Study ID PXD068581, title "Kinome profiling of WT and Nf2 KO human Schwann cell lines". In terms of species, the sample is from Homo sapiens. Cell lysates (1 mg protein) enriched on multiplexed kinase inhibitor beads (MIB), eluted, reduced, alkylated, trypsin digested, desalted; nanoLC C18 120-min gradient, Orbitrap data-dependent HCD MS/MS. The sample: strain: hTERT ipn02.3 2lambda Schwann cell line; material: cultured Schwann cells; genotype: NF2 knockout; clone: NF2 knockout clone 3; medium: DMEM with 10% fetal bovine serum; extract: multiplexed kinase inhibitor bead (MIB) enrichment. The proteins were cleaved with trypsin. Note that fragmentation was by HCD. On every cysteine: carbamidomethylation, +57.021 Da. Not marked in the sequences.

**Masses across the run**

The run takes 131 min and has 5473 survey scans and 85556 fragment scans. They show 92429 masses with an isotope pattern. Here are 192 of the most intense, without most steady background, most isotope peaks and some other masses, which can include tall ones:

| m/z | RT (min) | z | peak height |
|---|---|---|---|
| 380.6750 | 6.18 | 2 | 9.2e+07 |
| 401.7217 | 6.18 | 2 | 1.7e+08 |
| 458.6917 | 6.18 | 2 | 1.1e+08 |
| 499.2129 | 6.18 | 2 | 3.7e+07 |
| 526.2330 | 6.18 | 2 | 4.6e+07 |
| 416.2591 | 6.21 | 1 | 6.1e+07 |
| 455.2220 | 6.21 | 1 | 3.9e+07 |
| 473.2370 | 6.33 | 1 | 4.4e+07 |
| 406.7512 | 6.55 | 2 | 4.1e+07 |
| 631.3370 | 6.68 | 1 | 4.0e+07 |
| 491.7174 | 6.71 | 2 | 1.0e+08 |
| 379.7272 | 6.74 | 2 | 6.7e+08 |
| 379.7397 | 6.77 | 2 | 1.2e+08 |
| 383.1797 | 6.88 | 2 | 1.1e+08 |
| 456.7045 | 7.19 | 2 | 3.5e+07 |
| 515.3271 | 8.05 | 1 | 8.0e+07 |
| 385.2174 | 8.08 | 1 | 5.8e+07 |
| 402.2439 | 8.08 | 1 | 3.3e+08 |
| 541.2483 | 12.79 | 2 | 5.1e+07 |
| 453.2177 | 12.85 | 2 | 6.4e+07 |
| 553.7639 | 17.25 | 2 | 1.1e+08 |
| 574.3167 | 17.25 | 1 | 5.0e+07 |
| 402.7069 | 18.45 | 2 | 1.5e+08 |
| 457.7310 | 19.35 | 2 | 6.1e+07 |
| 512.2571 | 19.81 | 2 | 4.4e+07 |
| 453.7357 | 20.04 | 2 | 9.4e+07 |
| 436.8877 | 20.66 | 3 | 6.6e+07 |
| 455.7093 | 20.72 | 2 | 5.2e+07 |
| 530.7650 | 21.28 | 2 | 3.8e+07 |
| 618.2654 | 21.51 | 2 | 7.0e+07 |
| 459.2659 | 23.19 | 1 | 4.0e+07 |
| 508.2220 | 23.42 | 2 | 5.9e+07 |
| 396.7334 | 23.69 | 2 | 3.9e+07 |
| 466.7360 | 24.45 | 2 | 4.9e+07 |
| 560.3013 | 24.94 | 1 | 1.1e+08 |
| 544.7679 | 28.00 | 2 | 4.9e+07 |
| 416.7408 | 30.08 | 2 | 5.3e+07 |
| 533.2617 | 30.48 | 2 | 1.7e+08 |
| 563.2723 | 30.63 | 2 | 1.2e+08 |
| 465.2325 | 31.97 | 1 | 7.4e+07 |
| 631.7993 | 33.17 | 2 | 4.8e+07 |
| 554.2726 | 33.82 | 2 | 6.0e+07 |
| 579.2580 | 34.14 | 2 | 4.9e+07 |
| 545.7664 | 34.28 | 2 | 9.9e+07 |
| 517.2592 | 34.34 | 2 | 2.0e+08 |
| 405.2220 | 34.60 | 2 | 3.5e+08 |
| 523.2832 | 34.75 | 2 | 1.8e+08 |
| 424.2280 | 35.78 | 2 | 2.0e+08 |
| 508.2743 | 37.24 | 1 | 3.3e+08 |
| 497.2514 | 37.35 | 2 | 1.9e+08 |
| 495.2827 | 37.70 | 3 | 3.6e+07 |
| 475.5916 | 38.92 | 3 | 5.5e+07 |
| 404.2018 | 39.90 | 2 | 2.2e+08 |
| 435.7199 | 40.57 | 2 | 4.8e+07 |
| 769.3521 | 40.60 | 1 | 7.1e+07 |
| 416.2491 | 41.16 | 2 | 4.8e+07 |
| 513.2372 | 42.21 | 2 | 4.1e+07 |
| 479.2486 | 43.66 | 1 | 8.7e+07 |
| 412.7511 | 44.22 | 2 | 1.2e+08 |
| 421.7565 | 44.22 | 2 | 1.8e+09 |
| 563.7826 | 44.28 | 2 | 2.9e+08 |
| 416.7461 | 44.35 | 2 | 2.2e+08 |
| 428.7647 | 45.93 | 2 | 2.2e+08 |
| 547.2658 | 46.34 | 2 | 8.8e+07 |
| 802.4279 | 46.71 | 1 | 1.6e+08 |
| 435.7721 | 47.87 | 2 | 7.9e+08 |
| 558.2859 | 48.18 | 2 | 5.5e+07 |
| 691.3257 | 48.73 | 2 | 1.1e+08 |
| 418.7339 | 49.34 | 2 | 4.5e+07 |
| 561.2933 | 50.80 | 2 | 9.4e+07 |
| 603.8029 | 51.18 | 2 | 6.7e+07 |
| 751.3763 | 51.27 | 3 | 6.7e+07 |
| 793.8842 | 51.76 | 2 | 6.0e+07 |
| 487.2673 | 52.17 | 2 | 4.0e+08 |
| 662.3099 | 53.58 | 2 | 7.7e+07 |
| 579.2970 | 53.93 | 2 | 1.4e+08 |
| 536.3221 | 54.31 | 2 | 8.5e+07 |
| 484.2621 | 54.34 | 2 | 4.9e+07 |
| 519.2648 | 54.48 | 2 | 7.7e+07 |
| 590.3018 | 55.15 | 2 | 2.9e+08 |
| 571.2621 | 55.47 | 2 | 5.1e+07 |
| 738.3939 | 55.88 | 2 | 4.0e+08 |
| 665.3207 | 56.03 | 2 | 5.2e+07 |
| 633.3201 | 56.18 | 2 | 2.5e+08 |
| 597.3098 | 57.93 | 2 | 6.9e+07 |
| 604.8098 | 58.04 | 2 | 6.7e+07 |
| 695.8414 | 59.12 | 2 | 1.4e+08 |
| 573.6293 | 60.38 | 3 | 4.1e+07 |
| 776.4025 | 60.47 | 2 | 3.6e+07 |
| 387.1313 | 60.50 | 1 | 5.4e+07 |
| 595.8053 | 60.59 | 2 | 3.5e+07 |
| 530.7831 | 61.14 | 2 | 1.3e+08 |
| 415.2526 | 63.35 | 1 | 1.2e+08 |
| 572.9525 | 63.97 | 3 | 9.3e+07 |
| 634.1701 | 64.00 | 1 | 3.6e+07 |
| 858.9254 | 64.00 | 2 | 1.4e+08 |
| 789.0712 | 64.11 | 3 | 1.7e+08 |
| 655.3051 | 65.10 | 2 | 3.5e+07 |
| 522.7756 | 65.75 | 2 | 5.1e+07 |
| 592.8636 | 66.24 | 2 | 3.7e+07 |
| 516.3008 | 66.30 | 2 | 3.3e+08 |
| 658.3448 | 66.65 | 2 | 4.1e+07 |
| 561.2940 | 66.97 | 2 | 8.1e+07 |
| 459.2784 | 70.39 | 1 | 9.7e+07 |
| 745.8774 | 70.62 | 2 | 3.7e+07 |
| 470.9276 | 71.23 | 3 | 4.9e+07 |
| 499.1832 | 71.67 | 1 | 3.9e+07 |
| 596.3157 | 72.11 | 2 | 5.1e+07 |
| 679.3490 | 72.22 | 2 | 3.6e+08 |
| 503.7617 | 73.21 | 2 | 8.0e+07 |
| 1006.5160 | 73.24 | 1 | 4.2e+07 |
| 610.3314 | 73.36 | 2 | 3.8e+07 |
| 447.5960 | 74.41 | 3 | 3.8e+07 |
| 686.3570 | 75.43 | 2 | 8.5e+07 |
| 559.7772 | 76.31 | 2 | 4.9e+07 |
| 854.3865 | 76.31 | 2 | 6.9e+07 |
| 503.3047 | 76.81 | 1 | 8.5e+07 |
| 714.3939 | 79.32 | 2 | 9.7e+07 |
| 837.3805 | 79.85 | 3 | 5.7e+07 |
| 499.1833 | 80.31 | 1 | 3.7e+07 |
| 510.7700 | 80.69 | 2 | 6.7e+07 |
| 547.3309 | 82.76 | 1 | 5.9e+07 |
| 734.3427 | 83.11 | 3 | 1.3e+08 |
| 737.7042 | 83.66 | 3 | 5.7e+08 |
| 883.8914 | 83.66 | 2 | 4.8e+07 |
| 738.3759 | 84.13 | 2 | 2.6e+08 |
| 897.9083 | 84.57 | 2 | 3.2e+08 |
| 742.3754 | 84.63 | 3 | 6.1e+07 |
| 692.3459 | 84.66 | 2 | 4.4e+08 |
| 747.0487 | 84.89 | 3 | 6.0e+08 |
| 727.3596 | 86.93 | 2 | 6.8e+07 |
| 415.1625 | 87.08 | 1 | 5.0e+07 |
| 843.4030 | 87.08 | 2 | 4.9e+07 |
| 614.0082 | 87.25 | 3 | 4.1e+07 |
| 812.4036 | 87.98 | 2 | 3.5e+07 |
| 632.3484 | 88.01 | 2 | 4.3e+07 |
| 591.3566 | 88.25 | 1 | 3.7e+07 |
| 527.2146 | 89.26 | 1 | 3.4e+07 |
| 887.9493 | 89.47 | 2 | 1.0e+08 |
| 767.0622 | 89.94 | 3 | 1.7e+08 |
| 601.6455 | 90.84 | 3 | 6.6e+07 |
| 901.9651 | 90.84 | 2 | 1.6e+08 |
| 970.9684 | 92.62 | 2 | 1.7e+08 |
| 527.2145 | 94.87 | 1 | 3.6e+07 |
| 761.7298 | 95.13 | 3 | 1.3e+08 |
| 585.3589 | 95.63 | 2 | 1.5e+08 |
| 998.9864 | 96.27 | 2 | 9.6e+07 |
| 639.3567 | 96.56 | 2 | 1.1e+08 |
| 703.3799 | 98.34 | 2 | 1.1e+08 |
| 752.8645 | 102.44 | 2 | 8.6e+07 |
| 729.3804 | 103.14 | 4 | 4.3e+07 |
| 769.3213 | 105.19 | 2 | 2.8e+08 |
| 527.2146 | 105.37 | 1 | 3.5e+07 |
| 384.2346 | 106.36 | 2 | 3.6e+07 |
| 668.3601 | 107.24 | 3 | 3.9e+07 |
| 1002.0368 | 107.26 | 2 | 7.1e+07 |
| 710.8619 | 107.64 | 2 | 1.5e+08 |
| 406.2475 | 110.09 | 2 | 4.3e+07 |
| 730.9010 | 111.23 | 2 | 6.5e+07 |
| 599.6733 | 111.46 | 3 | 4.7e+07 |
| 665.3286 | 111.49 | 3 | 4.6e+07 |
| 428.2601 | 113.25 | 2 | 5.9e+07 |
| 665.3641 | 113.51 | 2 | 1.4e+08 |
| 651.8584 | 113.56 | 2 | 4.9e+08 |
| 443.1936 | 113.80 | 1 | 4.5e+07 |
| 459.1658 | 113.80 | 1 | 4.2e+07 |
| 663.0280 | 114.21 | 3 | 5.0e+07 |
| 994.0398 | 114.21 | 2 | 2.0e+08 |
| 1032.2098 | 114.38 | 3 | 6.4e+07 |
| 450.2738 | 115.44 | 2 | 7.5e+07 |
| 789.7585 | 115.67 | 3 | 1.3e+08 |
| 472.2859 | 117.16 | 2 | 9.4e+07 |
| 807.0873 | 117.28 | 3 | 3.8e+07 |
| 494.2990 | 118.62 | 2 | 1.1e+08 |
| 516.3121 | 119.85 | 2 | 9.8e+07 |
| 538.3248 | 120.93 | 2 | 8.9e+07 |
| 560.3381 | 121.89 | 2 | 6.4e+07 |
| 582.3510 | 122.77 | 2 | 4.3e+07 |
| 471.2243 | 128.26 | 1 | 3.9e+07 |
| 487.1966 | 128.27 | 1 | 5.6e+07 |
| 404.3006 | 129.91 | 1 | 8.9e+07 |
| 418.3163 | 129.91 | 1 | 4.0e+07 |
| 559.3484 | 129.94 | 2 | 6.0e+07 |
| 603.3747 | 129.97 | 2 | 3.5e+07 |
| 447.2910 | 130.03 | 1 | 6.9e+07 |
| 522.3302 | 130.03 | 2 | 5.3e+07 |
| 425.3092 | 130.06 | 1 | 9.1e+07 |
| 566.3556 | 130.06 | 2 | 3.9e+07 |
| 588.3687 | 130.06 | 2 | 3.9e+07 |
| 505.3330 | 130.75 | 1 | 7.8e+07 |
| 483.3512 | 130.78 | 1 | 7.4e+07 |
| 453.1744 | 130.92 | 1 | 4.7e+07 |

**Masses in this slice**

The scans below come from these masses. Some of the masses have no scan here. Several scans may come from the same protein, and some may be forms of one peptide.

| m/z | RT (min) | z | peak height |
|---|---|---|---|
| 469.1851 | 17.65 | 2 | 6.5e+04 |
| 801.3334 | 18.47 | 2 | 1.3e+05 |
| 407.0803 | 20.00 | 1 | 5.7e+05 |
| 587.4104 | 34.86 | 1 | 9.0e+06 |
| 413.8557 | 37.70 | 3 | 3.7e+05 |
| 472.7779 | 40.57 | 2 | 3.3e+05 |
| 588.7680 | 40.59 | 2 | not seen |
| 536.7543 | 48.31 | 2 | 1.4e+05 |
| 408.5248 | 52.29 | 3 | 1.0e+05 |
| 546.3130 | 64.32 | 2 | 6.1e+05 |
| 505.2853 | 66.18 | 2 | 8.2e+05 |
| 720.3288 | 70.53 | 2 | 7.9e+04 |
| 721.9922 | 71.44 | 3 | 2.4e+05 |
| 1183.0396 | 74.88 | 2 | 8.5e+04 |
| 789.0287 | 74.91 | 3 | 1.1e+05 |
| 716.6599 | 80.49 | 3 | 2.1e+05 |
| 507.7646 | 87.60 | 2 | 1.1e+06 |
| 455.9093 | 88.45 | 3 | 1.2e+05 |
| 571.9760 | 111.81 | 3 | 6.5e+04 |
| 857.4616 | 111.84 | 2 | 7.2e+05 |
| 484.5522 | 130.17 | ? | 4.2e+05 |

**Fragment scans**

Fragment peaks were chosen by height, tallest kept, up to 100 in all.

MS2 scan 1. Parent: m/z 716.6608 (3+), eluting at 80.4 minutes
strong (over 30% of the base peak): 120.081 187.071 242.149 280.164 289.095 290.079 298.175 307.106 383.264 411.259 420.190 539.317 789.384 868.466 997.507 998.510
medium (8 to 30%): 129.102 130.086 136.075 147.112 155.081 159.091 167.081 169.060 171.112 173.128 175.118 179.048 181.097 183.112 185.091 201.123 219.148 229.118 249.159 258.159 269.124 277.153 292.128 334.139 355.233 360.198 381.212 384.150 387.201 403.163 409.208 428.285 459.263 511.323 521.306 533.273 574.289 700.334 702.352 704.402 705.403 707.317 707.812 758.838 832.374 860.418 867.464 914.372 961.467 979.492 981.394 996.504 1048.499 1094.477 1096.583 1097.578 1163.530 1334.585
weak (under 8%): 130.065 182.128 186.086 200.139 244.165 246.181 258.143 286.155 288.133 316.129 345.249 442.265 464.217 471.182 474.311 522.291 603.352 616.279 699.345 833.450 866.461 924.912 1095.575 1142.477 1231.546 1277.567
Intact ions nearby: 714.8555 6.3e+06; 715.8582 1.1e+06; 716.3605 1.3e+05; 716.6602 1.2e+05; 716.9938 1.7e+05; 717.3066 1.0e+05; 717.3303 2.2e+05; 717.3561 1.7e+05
Rank 1: LGEGQFGEVHLCEVEGMEK - fairly high, 90%
Source protein: Discoidin domain-containing receptor 2 (DDR2, Q16832)
Marked peaks: y(1) at 147.112 | y(4) at 464.217 | y(8) at 981.394 | y(9) at 1094.477 | y(10) at 1231.546 | y(10)(2+) at 616.279 | y(13)(2+) at 758.838 | y(14)(2+) at 832.374 | y(16)(2+) at 924.912 | b(2) at 171.112 | y(1)-18 at 129.102 | y(1)-17 at 130.086 | y(2)-18 at 258.143 | F immonium at 120.081

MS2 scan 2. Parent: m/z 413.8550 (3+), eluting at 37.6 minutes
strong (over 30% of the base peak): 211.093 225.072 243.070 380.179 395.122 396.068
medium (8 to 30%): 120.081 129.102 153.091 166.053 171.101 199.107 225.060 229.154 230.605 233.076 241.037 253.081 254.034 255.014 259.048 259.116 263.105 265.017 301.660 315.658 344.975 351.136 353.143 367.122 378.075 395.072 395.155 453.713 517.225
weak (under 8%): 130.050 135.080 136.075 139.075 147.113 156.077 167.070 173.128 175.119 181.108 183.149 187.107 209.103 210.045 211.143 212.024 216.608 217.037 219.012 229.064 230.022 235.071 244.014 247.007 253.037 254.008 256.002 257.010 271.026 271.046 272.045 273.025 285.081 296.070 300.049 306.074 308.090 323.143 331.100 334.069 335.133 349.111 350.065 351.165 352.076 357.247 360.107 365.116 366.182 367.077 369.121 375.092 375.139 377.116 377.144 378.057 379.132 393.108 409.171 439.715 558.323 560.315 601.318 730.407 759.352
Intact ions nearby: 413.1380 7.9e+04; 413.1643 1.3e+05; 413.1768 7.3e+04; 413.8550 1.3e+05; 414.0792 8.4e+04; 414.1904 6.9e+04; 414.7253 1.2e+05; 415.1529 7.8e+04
Rank 1: HAGGHGIEFAPM[Oxidation] - fairly high, 85%; or something else - very low, 15%
Source protein: Discoidin domain-containing receptor 2 (DDR2, Q16832)
Marked peaks: y(1) at 166.053 | y(2) at 263.105 | b(2) at 209.103 | b(4) at 323.143 | b(5)(2+) at 230.605 | b(6) at 517.225 | b(6)(2+) at 259.116 | b(7)(2+) at 315.658 | b(8) at 759.352 | b(8)(2+) at 380.179 | b(9)(2+) at 453.713 | y(2)-64 at 199.107 | a(2) at 181.108 | F immonium at 120.081

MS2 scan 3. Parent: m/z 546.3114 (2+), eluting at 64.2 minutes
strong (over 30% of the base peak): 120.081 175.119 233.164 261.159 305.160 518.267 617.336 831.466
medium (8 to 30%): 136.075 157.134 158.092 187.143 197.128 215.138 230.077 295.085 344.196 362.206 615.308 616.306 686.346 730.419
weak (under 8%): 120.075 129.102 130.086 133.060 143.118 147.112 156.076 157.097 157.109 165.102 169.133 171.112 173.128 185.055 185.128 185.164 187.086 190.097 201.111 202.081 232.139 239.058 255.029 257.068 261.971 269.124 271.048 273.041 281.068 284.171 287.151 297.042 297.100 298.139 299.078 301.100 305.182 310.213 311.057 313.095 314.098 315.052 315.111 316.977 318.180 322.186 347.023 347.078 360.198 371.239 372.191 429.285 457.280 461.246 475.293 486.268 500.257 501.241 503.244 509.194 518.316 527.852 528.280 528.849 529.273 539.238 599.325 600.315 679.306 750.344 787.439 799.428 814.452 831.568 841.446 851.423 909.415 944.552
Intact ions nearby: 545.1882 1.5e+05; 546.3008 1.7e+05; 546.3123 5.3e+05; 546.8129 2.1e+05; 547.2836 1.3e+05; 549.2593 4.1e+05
Rank 1: FITLVGTQGR - high, 99%
Source protein: Discoidin domain-containing receptor 2 (DDR2, Q16832)
Marked peaks: y(1) at 175.119 | y(2) at 232.139 | y(3) at 360.198 | y(4) at 461.246 | y(5) at 518.267 | y(6) at 617.336 | y(7) at 730.419 | y(8) at 831.466 | y(9) at 944.552 | b(2) at 261.159 | b(3) at 362.206 | b(4) at 475.293 | y(1)-18 at 157.109 | y(1)-17 at 158.092 | y(5)-18 at 500.257 | y(5)-17 at 501.241 | y(6)-18 at 599.325 | y(6)-17 at 600.315 | b(3)-18 at 344.196 | b(4)-18 at 457.280 | a(2) at 233.164 | VG-28 internal at 129.102 | VG internal at 157.097 | IT-28 internal at 187.143 | IT-18 internal at 197.128 | IT internal at 215.138 | F immonium at 120.081

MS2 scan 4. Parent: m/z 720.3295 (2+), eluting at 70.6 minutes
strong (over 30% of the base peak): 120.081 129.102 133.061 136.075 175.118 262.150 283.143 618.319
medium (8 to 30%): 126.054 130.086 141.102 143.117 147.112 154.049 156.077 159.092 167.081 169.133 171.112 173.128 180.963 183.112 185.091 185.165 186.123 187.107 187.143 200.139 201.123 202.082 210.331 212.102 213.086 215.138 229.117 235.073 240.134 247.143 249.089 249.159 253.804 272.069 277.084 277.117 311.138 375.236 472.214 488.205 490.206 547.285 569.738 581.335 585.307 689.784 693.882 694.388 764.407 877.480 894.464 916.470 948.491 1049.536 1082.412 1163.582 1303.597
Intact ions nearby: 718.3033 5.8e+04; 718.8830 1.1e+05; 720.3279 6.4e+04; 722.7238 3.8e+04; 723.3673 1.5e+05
Rank 1: M[Oxidation]ENGDLNQFLSR - high, 99%
Source protein: Discoidin domain-containing receptor 2 (DDR2, Q16832)
Marked peaks: y(1) at 175.118 | y(2) at 262.150 | y(3) at 375.236 | y(6) at 764.407 | y(7) at 877.480 | y(9) at 1049.536 | y(10) at 1163.582 | b(2) at 277.084 | b(2)-64 at 213.086 | a(2) at 249.089 | F immonium at 120.081

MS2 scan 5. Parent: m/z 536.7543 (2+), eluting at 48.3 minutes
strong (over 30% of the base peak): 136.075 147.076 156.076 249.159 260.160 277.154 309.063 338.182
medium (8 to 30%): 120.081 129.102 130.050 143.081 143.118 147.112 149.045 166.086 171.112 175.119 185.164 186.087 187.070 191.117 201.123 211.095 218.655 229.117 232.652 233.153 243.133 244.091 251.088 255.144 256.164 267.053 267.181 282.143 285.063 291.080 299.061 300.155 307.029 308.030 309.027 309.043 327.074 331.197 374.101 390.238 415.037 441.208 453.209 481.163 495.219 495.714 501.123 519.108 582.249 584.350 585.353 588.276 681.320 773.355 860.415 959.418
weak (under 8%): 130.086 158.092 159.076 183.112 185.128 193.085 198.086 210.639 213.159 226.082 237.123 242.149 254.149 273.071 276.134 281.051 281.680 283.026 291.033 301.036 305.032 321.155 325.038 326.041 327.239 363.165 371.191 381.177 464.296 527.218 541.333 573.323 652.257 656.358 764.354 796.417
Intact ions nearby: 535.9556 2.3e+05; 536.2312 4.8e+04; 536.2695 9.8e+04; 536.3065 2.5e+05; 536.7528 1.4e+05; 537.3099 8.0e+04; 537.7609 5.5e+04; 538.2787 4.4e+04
Rank 1: LGEGQFGEVH - fairly high, 90%
Source protein: Discoidin domain-containing receptor 2 (DDR2, Q16832) (or a close relative)
Marked peaks: y(1) at 156.076 | y(2) at 255.144 | y(4) at 441.208 | y(5) at 588.276 | y(7) at 773.355 | y(9) at 959.418 | b(2) at 171.112 | b(3) at 300.155 | b(3)-18 at 282.143 | a(2) at 143.118 | F immonium at 120.081

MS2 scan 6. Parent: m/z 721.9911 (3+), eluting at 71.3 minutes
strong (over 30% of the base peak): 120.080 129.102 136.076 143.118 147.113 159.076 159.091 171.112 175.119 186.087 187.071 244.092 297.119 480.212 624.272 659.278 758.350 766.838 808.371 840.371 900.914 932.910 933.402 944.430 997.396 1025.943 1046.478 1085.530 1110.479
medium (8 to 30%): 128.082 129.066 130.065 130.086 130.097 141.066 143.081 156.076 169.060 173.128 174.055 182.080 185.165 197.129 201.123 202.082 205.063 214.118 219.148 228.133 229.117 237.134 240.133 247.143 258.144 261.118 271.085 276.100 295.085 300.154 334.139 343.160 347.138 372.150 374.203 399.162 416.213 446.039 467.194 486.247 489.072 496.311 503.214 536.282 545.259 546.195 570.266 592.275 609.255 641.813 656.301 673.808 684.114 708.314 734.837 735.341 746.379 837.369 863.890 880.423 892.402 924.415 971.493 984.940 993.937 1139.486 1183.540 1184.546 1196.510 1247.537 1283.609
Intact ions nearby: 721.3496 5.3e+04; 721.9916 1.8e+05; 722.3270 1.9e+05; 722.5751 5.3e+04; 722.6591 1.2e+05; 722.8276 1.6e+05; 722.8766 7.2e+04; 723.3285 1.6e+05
Relative to scan 1, this peptide measures about 15.99 Da heavier. Shared peaks include that scan's b(2) and y(1). Moved by the same mass, divided by the ion's charge: scan 1's y(4) to 480.212, y(8) to 997.396, y(9) to 1110.479, y(10) to 1247.537, y(10)(2+) to 624.272.
Rank 1: LGEGQFGEVHLCEVEGM[Oxidation]EK - high, 99%
Source protein: Discoidin domain-containing receptor 2 (DDR2, Q16832)
Marked peaks: y(1) at 147.113 | y(4) at 480.212 | y(5) at 609.255 | y(7) at 837.369 | y(8) at 997.396 | y(9) at 1110.479 | y(10) at 1247.537 | y(10)(2+) at 624.272 | y(11)(2+) at 673.808 | y(13)(2+) at 766.838 | y(14)(2+) at 840.371 | y(16)(2+) at 932.910 | y(18)(2+) at 1025.943 | b(2) at 171.112 | b(3) at 300.154 | y(1)-18 at 129.102 | y(1)-17 at 130.086 | y(2)-18 at 258.144 | y(4)-64 at 416.213 | y(5)-64 at 545.259 | y(8)-64 at 933.402 | y(9)-64 at 1046.478 | y(10)-64 at 1183.540 | y(10)-64(2+) at 592.275 | y(13)-64(2+) at 734.837 | y(14)-64(2+) at 808.371 | y(16)-64(2+) at 900.914 | a(2) at 143.118 | GEG internal at 244.092 | FGE internal at 334.139 | GEGQ internal at 372.150 | F immonium at 120.080 | y(13)-64(2+) iso1 at 735.341 | y(10)-64 iso1 at 1184.546

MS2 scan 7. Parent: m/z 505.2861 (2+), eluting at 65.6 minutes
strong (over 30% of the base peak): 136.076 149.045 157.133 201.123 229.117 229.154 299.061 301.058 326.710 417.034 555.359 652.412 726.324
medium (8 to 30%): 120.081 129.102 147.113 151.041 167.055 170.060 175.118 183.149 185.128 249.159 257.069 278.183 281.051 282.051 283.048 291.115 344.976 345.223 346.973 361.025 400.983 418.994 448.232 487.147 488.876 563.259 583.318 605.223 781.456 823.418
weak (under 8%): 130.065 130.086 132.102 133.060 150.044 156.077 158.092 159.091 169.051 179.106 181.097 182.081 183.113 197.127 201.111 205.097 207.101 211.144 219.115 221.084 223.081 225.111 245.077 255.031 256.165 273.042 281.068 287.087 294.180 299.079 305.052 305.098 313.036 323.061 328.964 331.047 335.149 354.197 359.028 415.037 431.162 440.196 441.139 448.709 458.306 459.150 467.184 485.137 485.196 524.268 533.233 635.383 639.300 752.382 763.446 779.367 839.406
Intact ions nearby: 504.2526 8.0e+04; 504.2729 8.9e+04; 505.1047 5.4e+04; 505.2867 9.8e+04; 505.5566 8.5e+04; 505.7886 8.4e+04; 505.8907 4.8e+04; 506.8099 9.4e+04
Rank 1: DLEPPIVAR - high, 99%
Source protein: Discoidin domain-containing receptor 2 (DDR2, Q16832)
Marked peaks: y(1) at 175.118 | y(3) at 345.223 | y(4) at 458.306 | y(5) at 555.359 | y(5)(2+) at 278.183 | y(6) at 652.412 | y(6)(2+) at 326.710 | y(7) at 781.456 | b(2) at 229.117 | y(1)-17 at 158.092 | y(6)-17 at 635.383 | y(7)-18 at 763.446 | a(2) at 201.123

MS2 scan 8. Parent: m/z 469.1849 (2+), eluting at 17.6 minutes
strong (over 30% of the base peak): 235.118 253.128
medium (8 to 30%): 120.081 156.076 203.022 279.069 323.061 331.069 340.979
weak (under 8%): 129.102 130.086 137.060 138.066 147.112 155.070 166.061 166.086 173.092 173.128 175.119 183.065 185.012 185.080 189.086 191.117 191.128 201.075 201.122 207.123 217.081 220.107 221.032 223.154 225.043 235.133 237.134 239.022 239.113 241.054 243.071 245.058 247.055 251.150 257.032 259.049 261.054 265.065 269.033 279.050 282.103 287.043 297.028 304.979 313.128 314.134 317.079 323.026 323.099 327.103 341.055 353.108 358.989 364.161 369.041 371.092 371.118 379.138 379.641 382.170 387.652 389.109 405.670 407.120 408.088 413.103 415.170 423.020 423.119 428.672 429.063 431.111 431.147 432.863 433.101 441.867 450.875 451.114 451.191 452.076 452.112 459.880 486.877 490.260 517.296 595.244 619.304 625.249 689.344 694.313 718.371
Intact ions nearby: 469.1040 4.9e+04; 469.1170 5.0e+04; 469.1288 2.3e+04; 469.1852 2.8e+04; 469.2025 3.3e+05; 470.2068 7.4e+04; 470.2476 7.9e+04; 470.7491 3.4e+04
Rank 1: no confident match

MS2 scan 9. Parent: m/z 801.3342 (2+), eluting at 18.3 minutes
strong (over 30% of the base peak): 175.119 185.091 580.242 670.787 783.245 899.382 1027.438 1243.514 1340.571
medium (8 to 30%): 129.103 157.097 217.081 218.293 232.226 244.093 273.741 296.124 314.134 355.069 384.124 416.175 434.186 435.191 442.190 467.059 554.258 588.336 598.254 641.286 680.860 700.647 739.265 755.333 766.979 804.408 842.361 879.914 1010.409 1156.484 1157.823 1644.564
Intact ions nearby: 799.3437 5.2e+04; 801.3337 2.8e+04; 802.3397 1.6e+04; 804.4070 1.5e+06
Rank 1: SSSPSEQGSNSTYDR - high, 99%
Source protein: Discoidin domain-containing receptor 2 (DDR2, Q16832)
Marked peaks: y(1) at 175.119 | y(4) at 554.258 | y(5) at 641.286 | y(6) at 755.333 | y(7) at 842.361 | y(8) at 899.382 | y(9) at 1027.438 | y(10) at 1156.484 | y(11) at 1243.514 | y(12) at 1340.571 | y(12)(2+) at 670.787 | y(9)-17 at 1010.409 | b(3)-18 at 244.093 | SP-28 internal at 157.097 | SP internal at 185.091 | SE internal at 217.081 | PSE-18 internal at 296.124 | PSE internal at 314.134 | PSEQ internal at 442.190

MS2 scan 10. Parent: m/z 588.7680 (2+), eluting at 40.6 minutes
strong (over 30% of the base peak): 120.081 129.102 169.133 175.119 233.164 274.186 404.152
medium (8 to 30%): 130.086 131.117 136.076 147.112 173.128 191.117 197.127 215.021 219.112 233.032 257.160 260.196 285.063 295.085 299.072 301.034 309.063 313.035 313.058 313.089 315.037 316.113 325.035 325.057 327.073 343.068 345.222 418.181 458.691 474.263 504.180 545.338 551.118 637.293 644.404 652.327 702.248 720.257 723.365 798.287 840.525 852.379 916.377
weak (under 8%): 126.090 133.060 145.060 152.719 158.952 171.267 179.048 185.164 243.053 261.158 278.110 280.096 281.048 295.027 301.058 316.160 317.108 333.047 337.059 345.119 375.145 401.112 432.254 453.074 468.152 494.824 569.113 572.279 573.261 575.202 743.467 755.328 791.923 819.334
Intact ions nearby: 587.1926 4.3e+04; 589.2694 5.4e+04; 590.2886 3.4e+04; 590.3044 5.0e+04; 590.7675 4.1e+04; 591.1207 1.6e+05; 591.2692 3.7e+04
Rank 1: FIPVTDHSM[Oxidation]N - medium, 75%; or something else - very low, 25%
Source protein: Discoidin domain-containing receptor 2 (DDR2, Q16832), if the peptide is right
Marked peaks: y(1) at 133.060 | y(2) at 280.096 | y(4) at 504.180 | y(6) at 720.257 | y(7) at 819.334 | y(8) at 916.377 | y(8)(2+) at 458.691 | b(2) at 261.158 | y(6)-18 at 702.248 | y(7)-64 at 755.328 | y(8)-64 at 852.379 | a(2) at 233.164 | PVTDHS internal at 637.293 | F immonium at 120.081

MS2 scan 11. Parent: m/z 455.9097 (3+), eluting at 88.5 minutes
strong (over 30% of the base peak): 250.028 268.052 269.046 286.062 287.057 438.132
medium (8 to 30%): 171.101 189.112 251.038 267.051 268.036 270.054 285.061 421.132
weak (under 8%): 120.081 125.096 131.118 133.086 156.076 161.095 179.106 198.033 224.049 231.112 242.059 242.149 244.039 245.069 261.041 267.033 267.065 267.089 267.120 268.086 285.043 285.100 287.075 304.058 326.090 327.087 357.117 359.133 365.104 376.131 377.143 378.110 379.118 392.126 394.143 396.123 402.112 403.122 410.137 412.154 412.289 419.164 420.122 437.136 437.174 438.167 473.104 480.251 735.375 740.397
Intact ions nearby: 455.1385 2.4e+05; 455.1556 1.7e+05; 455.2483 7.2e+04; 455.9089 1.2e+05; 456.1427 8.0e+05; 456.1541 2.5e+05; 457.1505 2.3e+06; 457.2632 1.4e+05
Rank 1: none found

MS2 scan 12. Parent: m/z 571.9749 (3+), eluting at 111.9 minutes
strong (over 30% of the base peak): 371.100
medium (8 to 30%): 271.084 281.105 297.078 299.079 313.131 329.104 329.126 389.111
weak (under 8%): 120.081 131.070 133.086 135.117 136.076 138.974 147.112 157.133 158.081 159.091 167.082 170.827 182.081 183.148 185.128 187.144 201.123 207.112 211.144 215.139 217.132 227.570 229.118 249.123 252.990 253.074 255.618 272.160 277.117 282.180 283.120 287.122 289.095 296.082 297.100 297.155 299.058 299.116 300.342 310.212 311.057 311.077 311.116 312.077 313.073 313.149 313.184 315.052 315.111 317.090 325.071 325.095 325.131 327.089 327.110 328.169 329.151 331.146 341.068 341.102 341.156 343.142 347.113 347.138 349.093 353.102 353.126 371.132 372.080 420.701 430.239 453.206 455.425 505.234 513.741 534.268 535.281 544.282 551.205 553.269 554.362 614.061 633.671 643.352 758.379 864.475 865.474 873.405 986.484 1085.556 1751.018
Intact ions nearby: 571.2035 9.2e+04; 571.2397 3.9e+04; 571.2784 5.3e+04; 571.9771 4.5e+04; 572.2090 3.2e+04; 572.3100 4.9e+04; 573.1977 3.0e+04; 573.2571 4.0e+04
Rank 1: AISFPLVLDDVNPSAR - fairly high, 90%
Source protein: Discoidin domain-containing receptor 2 (DDR2, Q16832)
Marked peaks: y(4) at 430.239 | y(5) at 544.282 | y(6) at 643.352 | y(7) at 758.379 | y(8) at 873.405 | y(9) at 986.484 | y(10) at 1085.556 | b(2) at 185.128 | b(3) at 272.160 | y(4)-17(2+) at 207.112 | a(2) at 157.133 | F immonium at 120.081

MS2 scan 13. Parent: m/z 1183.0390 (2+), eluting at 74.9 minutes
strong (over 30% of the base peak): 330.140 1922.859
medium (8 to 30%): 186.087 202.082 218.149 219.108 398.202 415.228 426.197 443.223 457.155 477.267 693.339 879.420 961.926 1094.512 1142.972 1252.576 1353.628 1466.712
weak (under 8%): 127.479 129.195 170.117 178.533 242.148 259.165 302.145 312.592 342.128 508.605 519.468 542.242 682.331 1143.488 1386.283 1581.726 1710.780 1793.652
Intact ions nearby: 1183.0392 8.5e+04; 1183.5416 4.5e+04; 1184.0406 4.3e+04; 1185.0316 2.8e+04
Rank 1: SGGQIPDEDITASSQWSESTAAK - high, 99%
Source protein: Discoidin domain-containing receptor 2 (DDR2, Q16832)
Marked peaks: y(2) at 218.149 | y(5) at 477.267 | y(7) at 693.339 | y(8) at 879.420 | y(10) at 1094.512 | y(12) at 1252.576 | y(13) at 1353.628 | y(14) at 1466.712 | y(15) at 1581.726 | y(16) at 1710.780 | y(18) at 1922.859 | y(18)(2+) at 961.926 | b(3) at 202.082 | b(4) at 330.140 | b(5) at 443.223 | b(5)-17 at 426.197 | a(4) at 302.145 | a(5) at 415.228 | GQ internal at 186.087 | QI internal at 242.148 | PDE internal at 342.128 | PDED internal at 457.155

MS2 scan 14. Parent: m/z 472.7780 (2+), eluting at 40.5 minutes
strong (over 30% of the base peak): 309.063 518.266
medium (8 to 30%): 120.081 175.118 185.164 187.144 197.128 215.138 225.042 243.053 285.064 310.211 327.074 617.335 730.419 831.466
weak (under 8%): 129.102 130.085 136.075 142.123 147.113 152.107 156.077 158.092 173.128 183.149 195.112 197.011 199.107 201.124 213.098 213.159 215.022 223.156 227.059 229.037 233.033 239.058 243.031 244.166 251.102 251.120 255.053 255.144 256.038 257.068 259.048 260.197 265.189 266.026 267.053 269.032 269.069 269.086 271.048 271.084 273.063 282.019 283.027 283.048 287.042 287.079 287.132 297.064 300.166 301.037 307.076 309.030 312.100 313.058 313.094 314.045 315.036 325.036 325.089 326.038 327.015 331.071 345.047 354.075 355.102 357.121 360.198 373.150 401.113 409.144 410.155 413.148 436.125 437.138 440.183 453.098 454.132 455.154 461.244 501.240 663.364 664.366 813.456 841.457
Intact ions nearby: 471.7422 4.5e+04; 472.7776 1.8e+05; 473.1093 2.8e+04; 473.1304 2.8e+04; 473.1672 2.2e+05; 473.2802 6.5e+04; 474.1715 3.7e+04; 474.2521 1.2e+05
Compared with scan 3, this peptide measures about 147.07 Da lighter. Shared peaks include scan 3's y(1), y(3), y(4), y(5), y(6), y(7) and y(8). Moved by the same mass: that scan's b(3) to 215.138 (b(2) here).
Rank 1: ITLVGTQGR - high, 99%
Source protein: Discoidin domain-containing receptor 2 (DDR2, Q16832)
Marked peaks: y(1) at 175.118 | y(3) at 360.198 | y(4) at 461.244 | y(5) at 518.266 | y(6) at 617.335 | y(7) at 730.419 | y(8) at 831.466 | b(2) at 215.138 | y(1)-17 at 158.092 | y(5)-17 at 501.240 | y(5)-17(2+) at 251.120 | y(6)-18(2+) at 300.166 | y(8)-18 at 813.456 | b(2)-18 at 197.128 | b(3)-18 at 310.211 | a(2) at 187.144 | GTQ internal at 287.132

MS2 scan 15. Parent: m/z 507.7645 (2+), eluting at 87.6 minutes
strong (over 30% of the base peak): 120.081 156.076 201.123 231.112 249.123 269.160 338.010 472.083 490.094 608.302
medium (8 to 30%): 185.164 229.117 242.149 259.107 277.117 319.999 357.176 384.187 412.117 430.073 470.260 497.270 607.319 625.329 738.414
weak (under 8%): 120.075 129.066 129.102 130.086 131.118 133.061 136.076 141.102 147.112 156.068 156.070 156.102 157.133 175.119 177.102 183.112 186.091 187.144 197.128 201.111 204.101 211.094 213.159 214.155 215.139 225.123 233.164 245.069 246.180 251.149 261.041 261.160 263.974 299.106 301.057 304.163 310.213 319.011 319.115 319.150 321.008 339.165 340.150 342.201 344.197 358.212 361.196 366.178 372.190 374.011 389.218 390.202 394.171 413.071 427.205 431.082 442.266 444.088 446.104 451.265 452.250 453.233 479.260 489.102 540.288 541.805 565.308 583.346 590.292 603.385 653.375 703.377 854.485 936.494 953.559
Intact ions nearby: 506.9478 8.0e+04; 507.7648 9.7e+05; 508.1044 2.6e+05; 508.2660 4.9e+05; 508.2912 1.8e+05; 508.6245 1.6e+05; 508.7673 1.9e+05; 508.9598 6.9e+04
Rank 1: EFLQIDLH - high, 99%
Source protein: Discoidin domain-containing receptor 2 (DDR2, Q16832)
Marked peaks: y(1) at 156.076 | y(2) at 269.160 | y(3) at 384.187 | y(4) at 497.270 | y(5) at 625.329 | y(6) at 738.414 | b(2) at 277.117 | b(3) at 390.202 | y(2)-18 at 251.149 | y(3)-18 at 366.178 | y(4)-18 at 479.260 | y(5)-18 at 607.319 | y(5)-17 at 608.302 | y(5)-18(2+) at 304.163 | y(6)-17(2+) at 361.196 | b(2)-18 at 259.107 | b(3)-18 at 372.190 | a(2) at 249.123 | ID-28 internal at 201.123 | LQ-28 internal at 214.155 | ID internal at 229.117 | FL-28 internal at 233.164 | LQ internal at 242.149 | FL internal at 261.160 | IDL internal at 342.201 | QID internal at 357.176 | FLQ internal at 389.218 | LQID internal at 470.260 | F immonium at 120.081

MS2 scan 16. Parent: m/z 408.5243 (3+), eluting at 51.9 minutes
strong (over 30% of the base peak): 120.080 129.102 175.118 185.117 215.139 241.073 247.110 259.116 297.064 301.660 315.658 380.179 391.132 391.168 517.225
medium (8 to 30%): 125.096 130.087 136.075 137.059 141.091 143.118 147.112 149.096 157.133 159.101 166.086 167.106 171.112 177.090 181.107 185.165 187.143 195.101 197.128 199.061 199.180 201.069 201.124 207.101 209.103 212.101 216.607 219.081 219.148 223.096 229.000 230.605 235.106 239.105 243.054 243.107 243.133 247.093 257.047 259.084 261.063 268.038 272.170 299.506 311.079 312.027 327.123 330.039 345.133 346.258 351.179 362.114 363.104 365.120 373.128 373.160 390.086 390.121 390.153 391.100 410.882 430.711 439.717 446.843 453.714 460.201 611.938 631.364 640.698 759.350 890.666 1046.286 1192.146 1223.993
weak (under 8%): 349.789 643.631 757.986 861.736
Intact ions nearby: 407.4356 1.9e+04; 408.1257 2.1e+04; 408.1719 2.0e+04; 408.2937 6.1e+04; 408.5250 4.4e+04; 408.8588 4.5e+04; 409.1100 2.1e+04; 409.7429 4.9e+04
Relative to scan 2, this peptide measures about 15.99 Da lighter. Recurring here: scan 2's b(2), b(5)(2+), b(6), b(6)(2+), b(7)(2+), b(8), b(8)(2+) and b(9)(2+). Moved by the same mass: that scan's y(2) to 247.110.
Rank 1: HAGGHGIEFAPM - high, 99%
Source protein: Discoidin domain-containing receptor 2 (DDR2, Q16832)
Marked peaks: y(2) at 247.110 | b(2) at 209.103 | b(5) at 460.201 | b(5)(2+) at 230.605 | b(6) at 517.225 | b(6)(2+) at 259.116 | b(7)(2+) at 315.658 | b(8) at 759.350 | b(8)(2+) at 380.179 | b(9)(2+) at 453.714 | a(2) at 181.107 | F immonium at 120.080

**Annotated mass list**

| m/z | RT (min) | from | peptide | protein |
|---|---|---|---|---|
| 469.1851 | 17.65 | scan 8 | unknown | - |
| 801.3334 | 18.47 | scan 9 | SSSPSEQGSNSTYDR | DDR2 |
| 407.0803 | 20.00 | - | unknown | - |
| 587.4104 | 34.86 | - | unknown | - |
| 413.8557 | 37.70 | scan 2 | HAGGHGIEFAPM[Oxidation] | DDR2 |
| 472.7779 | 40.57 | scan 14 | ITLVGTQGR | DDR2 |
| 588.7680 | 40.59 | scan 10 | FIPVTDHSM[Oxidation]N (uncertain) | DDR2, if the peptide is right |
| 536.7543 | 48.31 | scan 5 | LGEGQFGEVH | DDR2 (or a close relative) |
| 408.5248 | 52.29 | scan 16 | HAGGHGIEFAPM | DDR2 |
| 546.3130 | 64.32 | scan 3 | FITLVGTQGR | DDR2 |
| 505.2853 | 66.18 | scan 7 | DLEPPIVAR | DDR2 |
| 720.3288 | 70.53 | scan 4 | M[Oxidation]ENGDLNQFLSR | DDR2 |
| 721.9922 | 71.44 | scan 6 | LGEGQFGEVHLCEVEGM[Oxidation]EK | DDR2 |
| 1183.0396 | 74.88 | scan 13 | SGGQIPDEDITASSQWSESTAAK | DDR2 |
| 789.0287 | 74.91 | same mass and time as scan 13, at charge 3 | SGGQIPDEDITASSQWSESTAAK | DDR2 |
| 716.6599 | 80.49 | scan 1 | LGEGQFGEVHLCEVEGMEK | DDR2 |
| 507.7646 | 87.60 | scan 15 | EFLQIDLH | DDR2 |
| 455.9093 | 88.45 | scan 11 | unknown | - |
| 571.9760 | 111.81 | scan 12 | AISFPLVLDDVNPSAR | DDR2 |
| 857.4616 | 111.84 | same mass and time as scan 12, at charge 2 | AISFPLVLDDVNPSAR | DDR2 |
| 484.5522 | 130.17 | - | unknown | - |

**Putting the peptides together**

- Scans 1, 2, 3, 4, 5, 6, 7, 9, 12, 13, 14, 15 and 16: 11 peptides of Discoidin domain-containing receptor 2 (DDR2, Q16832). These scans cover residues 37-59, 85-92, 96-117, 154-162, 317-332, 459-473, 569-587 and 657-668 of its 855 residues. 1 of the peptides could also come from a close relative. Scan 10 may belong here too.